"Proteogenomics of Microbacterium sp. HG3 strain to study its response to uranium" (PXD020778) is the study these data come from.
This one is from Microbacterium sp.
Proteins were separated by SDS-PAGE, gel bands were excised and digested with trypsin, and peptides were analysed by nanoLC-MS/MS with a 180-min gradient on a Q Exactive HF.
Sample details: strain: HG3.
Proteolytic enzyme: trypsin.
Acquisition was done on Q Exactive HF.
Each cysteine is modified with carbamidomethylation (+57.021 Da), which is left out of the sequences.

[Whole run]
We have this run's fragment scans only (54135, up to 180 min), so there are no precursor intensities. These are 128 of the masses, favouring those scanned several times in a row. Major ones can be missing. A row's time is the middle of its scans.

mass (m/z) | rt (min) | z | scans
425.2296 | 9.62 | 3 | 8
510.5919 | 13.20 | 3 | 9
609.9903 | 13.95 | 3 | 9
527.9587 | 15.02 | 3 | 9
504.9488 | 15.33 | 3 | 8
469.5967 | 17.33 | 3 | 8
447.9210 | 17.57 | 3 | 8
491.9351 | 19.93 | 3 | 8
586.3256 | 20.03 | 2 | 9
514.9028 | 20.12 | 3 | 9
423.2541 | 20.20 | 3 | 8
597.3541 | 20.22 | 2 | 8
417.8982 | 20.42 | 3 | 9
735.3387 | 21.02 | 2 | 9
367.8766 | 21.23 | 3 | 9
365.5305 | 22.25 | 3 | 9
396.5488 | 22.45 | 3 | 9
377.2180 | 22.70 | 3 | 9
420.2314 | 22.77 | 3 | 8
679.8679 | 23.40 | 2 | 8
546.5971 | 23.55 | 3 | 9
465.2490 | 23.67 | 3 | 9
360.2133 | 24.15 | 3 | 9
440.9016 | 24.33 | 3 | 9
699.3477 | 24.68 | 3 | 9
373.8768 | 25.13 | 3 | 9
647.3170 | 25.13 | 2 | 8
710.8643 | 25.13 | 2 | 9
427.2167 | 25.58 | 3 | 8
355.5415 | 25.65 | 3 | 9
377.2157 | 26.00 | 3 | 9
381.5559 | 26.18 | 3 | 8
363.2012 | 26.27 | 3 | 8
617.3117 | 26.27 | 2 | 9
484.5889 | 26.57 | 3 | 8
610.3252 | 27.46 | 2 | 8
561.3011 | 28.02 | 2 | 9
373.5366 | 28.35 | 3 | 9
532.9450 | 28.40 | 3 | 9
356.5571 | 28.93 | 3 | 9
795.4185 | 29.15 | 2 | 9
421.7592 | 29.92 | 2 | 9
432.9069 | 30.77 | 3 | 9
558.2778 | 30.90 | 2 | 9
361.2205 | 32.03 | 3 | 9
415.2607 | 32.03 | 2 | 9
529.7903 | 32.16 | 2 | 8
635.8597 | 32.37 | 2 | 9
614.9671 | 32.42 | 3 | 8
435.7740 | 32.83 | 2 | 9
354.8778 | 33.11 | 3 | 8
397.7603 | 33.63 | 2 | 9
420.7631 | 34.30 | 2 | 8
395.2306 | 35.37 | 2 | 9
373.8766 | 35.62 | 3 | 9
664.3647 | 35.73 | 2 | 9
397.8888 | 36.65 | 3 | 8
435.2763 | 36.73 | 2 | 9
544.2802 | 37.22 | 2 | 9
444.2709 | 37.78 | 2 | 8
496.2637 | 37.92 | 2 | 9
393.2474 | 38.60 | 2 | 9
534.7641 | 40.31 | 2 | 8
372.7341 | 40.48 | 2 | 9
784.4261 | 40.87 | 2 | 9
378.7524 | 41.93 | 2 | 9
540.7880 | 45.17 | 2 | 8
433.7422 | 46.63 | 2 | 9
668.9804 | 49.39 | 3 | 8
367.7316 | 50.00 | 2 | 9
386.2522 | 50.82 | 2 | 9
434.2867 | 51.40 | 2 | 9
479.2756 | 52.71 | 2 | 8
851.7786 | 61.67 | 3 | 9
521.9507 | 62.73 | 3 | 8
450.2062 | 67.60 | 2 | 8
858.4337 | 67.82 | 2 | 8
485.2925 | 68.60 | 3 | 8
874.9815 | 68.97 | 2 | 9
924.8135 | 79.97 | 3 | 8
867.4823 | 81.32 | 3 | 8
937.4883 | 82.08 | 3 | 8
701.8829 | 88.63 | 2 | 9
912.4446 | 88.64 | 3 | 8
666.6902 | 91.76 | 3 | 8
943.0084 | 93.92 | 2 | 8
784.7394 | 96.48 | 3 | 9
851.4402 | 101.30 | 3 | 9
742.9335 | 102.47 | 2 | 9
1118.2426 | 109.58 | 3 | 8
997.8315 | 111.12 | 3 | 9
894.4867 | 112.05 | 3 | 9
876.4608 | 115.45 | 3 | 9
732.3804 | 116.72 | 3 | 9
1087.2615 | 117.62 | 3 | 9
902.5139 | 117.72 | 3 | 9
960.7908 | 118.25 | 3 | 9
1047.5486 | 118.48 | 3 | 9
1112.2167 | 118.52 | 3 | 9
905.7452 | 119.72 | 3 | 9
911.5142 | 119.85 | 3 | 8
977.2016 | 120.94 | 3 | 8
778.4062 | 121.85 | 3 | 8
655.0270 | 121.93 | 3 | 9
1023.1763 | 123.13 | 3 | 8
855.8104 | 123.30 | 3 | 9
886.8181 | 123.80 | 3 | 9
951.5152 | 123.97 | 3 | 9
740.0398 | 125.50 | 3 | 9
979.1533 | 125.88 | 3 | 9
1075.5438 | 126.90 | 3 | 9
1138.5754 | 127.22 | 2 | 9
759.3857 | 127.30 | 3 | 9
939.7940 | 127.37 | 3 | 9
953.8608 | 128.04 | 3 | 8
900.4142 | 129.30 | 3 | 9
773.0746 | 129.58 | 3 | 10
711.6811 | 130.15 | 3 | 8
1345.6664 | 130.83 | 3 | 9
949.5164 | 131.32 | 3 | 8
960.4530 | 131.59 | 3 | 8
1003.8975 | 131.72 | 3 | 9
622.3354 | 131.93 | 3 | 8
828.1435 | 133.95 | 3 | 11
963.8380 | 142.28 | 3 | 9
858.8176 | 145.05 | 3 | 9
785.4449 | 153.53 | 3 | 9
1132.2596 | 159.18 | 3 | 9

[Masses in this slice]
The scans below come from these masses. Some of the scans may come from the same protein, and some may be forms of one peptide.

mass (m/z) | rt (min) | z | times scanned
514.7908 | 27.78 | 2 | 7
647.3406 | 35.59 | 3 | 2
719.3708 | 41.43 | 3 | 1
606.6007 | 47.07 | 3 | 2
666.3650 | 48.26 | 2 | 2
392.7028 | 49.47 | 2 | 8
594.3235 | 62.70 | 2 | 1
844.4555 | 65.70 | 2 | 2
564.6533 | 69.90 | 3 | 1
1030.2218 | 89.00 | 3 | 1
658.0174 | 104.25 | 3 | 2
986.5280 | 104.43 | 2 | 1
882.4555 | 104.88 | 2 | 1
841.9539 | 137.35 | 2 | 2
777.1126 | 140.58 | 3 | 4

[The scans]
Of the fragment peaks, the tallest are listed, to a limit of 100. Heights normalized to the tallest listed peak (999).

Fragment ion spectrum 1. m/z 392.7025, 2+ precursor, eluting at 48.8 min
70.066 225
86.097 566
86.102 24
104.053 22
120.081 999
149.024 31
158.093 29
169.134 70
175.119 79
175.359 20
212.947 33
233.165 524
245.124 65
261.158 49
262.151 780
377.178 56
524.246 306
Assignments: none
Top hit: not identified

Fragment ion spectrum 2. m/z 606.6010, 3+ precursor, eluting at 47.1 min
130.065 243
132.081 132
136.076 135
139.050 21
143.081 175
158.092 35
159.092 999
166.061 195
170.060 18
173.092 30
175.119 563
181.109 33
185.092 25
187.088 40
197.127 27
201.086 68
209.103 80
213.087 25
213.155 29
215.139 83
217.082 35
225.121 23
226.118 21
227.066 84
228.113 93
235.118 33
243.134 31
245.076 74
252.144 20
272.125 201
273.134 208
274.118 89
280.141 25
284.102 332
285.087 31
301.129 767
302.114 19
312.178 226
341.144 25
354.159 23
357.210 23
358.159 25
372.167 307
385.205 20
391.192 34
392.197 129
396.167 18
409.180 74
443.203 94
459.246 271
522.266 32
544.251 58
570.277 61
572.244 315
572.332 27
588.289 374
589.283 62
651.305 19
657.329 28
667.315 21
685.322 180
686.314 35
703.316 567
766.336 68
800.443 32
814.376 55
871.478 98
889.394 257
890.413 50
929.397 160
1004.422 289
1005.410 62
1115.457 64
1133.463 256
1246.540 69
Assignments: 136.076 Y immonium, 143.081 internal AA, 158.092 y1-NH3+, 159.092 W immonium, 173.092 internal AE-CO, 175.119 y1+, 181.109 internal HA-CO, 201.086 internal AE, 209.103 internal HA, 215.139 internal EI-CO, 217.082 internal ED-CO, 225.121 internal EI-H2O, 227.066 internal ED-H2O, 243.134 internal EI, 245.076 internal ED, 272.125 internal AAE, 273.134 a2+, 274.118 internal DW-CO, 280.141 internal HAA, 301.129 b2+, 302.114 internal DW, 312.178 y2+, 354.159 b3-H2O+, 358.159 internal IED, 372.167 b3+, 385.205 internal AAEI, 409.180 internal HAAE, 443.203 b4+, 459.246 y3+, 544.251 a5+, 570.277 y4-H2O+, 572.244 b5+, 588.289 y4+, 667.315 b6-H2O+, 703.316 y5+, 814.376 b7+, 889.394 y6+, 929.397 b8+, 1004.422 y7+, 1115.457 y8-H2O+, 1133.463 y8+, 1246.540 y9+
Top hit: YHAAEIEDWDEFHR
Confidence in the match: 99%
Alternative assignments: none

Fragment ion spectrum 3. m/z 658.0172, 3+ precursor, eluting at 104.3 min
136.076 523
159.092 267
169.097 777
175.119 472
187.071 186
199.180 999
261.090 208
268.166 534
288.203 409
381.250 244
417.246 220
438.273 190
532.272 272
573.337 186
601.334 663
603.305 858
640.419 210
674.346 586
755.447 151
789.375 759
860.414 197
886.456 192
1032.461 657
Assignments: 136.076 Y immonium, 169.097 internal PA, 175.119 y1+, 187.071 internal DA, 199.180 a2+, 268.166 internal PAV, 288.203 y2+, 381.250 internal IPAV, 417.246 y3+, 438.273 internal PAVLG, 532.272 y4+, 601.334 internal PAVLGY, 603.305 y5+, 674.346 y6+, 789.375 y7+, 860.414 y8+, 1032.461 y10+
Top hit: LIPAVLGYLGDADAADEIR
Confidence in the match: 99%
Alternative assignments: none
Source protein: Siderophore-interacting protein (PWF71_01910, A0AAJ5VC26, Microbacterium maritypicum)

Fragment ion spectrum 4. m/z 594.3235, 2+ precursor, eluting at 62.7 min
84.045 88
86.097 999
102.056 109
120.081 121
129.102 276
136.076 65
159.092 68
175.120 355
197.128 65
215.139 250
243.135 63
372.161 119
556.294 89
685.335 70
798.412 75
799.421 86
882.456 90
Assignments: 84.045 E-H2O immonium, 86.097 L/I immonium, 102.056 E immonium, 120.081 F immonium, 136.076 Y immonium, 175.120 y1+, 215.139 internal LE-CO, 243.135 internal LE, 556.294 y4+, 685.335 y5+, 798.412 y6+, 799.421 y6+ isotope
Top hit: KLM(+15.99)LEYFAR isolated at M+1
Confidence in the match: 99%
Alternative assignments: none
Source protein: a variant or close relative of DNA polymerase I (polA, A0A4Y4B5C0, Microbacterium maritypicum)

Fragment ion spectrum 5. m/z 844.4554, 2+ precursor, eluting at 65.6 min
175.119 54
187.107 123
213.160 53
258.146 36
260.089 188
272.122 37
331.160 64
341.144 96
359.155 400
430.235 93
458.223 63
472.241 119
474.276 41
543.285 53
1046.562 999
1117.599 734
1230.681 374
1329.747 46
Assignments: 175.119 y1+, 187.107 b2+, 213.160 internal VI, 260.089 internal SGD, 272.122 internal GDV, 331.160 a4+, 341.144 b4-H2O+, 359.155 b4+, 458.223 b5+, 1046.562 y8+, 1117.599 y9+, 1230.681 y10+, 1329.747 y11+
Top hit: VSGDVIAPYQQEIIR
Confidence in the match: 90%
Alternative assignments: none

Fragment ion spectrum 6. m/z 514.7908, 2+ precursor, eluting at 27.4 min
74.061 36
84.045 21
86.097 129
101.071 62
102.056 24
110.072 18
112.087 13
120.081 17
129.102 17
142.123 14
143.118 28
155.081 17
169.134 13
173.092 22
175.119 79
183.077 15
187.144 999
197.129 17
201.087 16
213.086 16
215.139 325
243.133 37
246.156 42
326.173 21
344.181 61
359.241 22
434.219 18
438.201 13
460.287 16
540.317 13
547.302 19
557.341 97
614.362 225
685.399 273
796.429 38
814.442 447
Assignments: 74.061 a1+, 84.045 E-H2O immonium, 86.097 L/I immonium, 102.056 E immonium, 112.087 R-NH3 immonium, 155.081 internal GP, 173.092 internal EA-CO, 175.119 y1+, 183.077 internal EA-H2O, 187.144 a2+, 197.129 b2-H2O+, 201.087 internal EA, 215.139 b2+, 243.133 internal LE, 246.156 y2+, 326.173 b3-H2O+, 344.181 b3+, 359.241 y3+, 460.287 y4+, 540.317 y5-NH3+, 557.341 y5+, 614.362 y6+, 685.399 y7+, 796.429 y8-H2O+, 814.442 y8+
Top hit: TLEAGPTLAR
Confidence in the match: 99%
Alternative assignments: none

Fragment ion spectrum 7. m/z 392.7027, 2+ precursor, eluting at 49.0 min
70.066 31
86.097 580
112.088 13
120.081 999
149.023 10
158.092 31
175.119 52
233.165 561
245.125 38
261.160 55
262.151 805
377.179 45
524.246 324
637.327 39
Assignments: none
Top hit: not identified

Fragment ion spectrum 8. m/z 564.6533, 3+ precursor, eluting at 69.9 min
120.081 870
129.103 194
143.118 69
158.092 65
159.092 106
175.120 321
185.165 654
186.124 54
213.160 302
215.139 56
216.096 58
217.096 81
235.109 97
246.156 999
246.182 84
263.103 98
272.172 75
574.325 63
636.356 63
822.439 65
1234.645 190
Assignments: none
Top hit: no peptide assigned

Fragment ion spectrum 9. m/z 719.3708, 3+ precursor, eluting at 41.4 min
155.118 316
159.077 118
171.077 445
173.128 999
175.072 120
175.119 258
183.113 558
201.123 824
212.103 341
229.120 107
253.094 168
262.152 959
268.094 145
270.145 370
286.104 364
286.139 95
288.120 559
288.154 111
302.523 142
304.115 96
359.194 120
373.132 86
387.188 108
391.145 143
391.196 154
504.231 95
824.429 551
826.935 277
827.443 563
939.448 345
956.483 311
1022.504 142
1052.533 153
Assignments: 173.128 a2+, 175.072 internal SS, 175.119 y1+, 183.113 b2-H2O+, 201.123 b2+, 212.103 internal PN, 262.152 y2+, 270.145 b3-H2O+, 286.104 internal STD-H2O, 288.154 b3+, 304.115 internal STD, 391.145 internal SSTD, 391.196 y3+, 504.231 b5+, 826.935 y14++, 939.448 b9-NH3+, 956.483 b9+
Top hit: LSSTDPNLQNIPVRTEESR
Confidence in the match: 90%
Alternative assignments: none
Source protein: DNA polymerase I (polA, A0A4Y4B5C0, Microbacterium maritypicum)

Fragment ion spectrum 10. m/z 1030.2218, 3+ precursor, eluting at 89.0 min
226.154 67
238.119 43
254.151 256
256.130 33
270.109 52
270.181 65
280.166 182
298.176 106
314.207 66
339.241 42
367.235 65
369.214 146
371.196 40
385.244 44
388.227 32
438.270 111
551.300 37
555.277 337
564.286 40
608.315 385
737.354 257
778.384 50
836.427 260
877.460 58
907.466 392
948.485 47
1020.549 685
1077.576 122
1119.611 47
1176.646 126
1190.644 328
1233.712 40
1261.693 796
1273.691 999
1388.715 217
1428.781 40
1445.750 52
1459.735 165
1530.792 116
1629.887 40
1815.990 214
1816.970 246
Assignments: 238.119 internal APS-H2O, 254.151 internal PGV, 256.130 internal APS, 270.109 internal DPG, 270.181 internal GVI, 280.166 internal PSI-H2O, 298.176 internal PSI, 314.207 b3+, 367.235 b4-H2O+, 369.214 internal LAPS, 385.244 b4+, 388.227 y3+, 438.270 internal PGVIA, 551.300 y4+, 555.277 internal PSIAAD, 608.315 y5+, 737.354 y6+, 836.427 y7+, 907.466 y8+, 948.485 b20-NH3++, 1020.549 y9+, 1077.576 b11+, 1119.611 y10+, 1176.646 y11+, 1190.644 b12+, 1261.693 b13+, 1273.691 y12+, 1388.715 y13+, 1445.750 b15+, 1459.735 y14+, 1530.792 y15+, 1629.887 b17+, 1815.990 b19+
Top hit: TVLAVDVGHGQLAPSIAADPGVIAVEGYNVR
Confidence in the match: 99%
Alternative assignments: none

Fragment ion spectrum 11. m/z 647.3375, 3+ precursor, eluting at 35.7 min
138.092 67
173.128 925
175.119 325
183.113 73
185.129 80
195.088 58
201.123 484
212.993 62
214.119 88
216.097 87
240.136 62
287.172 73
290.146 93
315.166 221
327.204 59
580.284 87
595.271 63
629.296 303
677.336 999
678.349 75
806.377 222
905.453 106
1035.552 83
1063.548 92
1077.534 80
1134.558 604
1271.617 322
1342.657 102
Assignments: 173.128 a2+, 175.119 y1+, 183.113 b2-H2O+, 185.129 internal IA, 195.088 internal HG, 201.123 b2+, 214.119 internal GGV, 216.097 internal TGG, 240.136 b3-H2O+, 287.172 a4+, 315.166 b4+, 327.204 internal GGVI, 580.284 y5+, 677.336 y6+, 806.377 y7+, 905.453 y8+, 1035.552 b12+, 1077.534 y10+, 1134.558 y11+, 1271.617 y12+, 1342.657 y13+
Top hit: VTGGVIAAHGTAVEPGFNSR
Confidence in the match: 99%
Alternative assignments: none

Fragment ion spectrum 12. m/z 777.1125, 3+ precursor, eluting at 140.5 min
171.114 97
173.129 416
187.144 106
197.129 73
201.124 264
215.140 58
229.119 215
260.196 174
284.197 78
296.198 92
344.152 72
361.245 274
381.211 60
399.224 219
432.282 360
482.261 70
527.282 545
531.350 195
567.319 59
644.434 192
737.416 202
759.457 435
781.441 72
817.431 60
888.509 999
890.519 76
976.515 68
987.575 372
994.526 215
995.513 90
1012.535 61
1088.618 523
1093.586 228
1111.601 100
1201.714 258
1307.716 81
Assignments: none
Top hit: none found

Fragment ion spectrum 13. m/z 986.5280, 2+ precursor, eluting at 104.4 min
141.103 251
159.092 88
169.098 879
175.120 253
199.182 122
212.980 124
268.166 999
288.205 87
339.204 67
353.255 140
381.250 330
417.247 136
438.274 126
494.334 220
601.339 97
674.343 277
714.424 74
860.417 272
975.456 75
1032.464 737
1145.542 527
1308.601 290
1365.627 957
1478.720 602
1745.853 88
Same neutral mass as scan 3, in a different charge state and at about the same time. The peaks in common include that scan's y1+, y2+, y3+, y6+, y8+ and y10+.
Assignments: 141.103 internal PA-CO, 169.098 internal PA, 175.120 y1+, 199.182 a2+, 268.166 internal PAV, 288.205 y2+, 381.250 internal IPAV, 417.247 y3+, 438.274 internal PAVLG, 494.334 b5+, 601.339 internal PAVLGY, 674.343 y6+, 860.417 y8+, 975.456 y9+, 1032.464 y10+, 1145.542 y11+, 1308.601 y12+, 1365.627 y13+, 1478.720 y14+, 1745.853 y17+
Top hit: LIPAVLGYLGDADAADEIR
Confidence in the match: 99%
Alternative assignments: none
Source protein: Siderophore-interacting protein (PWF71_01910, A0AAJ5VC26, Microbacterium maritypicum)

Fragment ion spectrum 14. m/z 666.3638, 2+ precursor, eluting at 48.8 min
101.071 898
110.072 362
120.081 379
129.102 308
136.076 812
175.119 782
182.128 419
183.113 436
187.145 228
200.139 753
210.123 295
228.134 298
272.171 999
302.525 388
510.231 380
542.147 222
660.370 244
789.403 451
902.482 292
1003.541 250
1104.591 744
Assignments: 101.071 a1+, 175.119 y1+, 200.139 a2+, 210.123 b2-H2O+, 228.134 b2+, 660.370 y6+, 789.403 y7+, 902.482 y8+, 1003.541 y9+, 1104.591 y10+
Top hit: QVTTLETELAAR
Confidence in the match: 99%
Alternative assignments: none
Source protein: DNA 3'-5' helicase (F6W70_05610, A0AAD3X425, Microbacterium maritypicum)

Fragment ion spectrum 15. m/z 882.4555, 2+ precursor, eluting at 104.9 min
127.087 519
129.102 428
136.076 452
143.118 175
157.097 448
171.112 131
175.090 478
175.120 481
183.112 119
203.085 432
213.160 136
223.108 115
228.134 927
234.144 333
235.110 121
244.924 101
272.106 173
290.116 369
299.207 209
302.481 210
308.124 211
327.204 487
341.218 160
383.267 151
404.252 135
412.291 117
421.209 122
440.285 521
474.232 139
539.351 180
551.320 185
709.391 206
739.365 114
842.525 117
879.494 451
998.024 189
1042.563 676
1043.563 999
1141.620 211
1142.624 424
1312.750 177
Assignments: 129.102 y1-H2O+, 136.076 Y immonium, 175.090 a2+, 203.085 b2+, 234.144 y2+, 272.106 b3-H2O+, 290.116 b3+, 308.124 internal SYG, 404.252 y4+, 421.209 internal SYGL, 551.320 y5+, 709.391 y7+, 879.494 y9+, 1042.563 y10+, 1141.620 y11+
Top hit: AMSYGLVYGLSAFGLSK
Confidence in the match: 99%
Alternative assignments: none
Source protein: DNA polymerase I (polA, A0A4Y4B5C0, Microbacterium maritypicum)
Likely also present: GVAVLVIPGDVALADIADDRAVVIER, 3+, precursor 882.83. Ions: 157.097 b2+, 175.120 y1+, 228.134 b3+, 327.204 b4+, 440.285 b5+, 842.525 y7+

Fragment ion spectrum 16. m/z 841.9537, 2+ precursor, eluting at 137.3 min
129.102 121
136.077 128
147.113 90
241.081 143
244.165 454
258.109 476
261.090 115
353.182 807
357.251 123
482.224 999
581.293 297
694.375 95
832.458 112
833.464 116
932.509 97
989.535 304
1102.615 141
Assignments: 129.102 y1-H2O+, 147.113 y1+, 244.165 y2+, 258.109 internal QE, 353.182 b3+, 357.251 y3+, 482.224 b4+, 581.293 b5+, 694.375 b6+, 989.535 y8+, 1102.615 y9+
Top hit: (-17.03)-QLQEVLFEDLQLPK
Confidence in the match: 99%
Alternative assignments: none
Source protein: DNA polymerase I (polA, A0A4Y4B5C0, Microbacterium maritypicum)

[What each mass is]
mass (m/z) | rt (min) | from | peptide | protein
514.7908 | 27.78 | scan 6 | TLEAGPTLAR | -
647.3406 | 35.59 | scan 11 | VTGGVIAAHGTAVEPGFNSR | -
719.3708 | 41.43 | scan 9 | LSSTDPNLQNIPVRTEESR | polA
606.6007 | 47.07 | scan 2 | YHAAEIEDWDEFHR | -
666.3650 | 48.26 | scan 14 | QVTTLETELAAR | DNA 3'-5' helicase (A0AAD3X425)
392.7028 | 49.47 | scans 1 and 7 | unlabelled | -
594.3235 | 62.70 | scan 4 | KLM(+15.99)LEYFAR isolated at M+1 | a variant or close relative of polA
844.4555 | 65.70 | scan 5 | VSGDVIAPYQQEIIR | -
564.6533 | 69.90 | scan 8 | unlabelled | -
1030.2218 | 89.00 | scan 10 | TVLAVDVGHGQLAPSIAADPGVIAVEGYNVR | -
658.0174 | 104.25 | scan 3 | LIPAVLGYLGDADAADEIR | Siderophore-interacting protein (A0AAJ5VC26)
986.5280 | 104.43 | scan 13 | LIPAVLGYLGDADAADEIR | Siderophore-interacting protein (A0AAJ5VC26)
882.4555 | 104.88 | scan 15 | AMSYGLVYGLSAFGLSK | polA
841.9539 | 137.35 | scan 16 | (-17.03)-QLQEVLFEDLQLPK | polA
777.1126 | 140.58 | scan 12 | unlabelled | -

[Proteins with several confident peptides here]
- Scans 4, 9, 15 and 16: 4 peptides of DNA polymerase I (polA, A0A4Y4B5C0, Microbacterium maritypicum) or of its close relatives.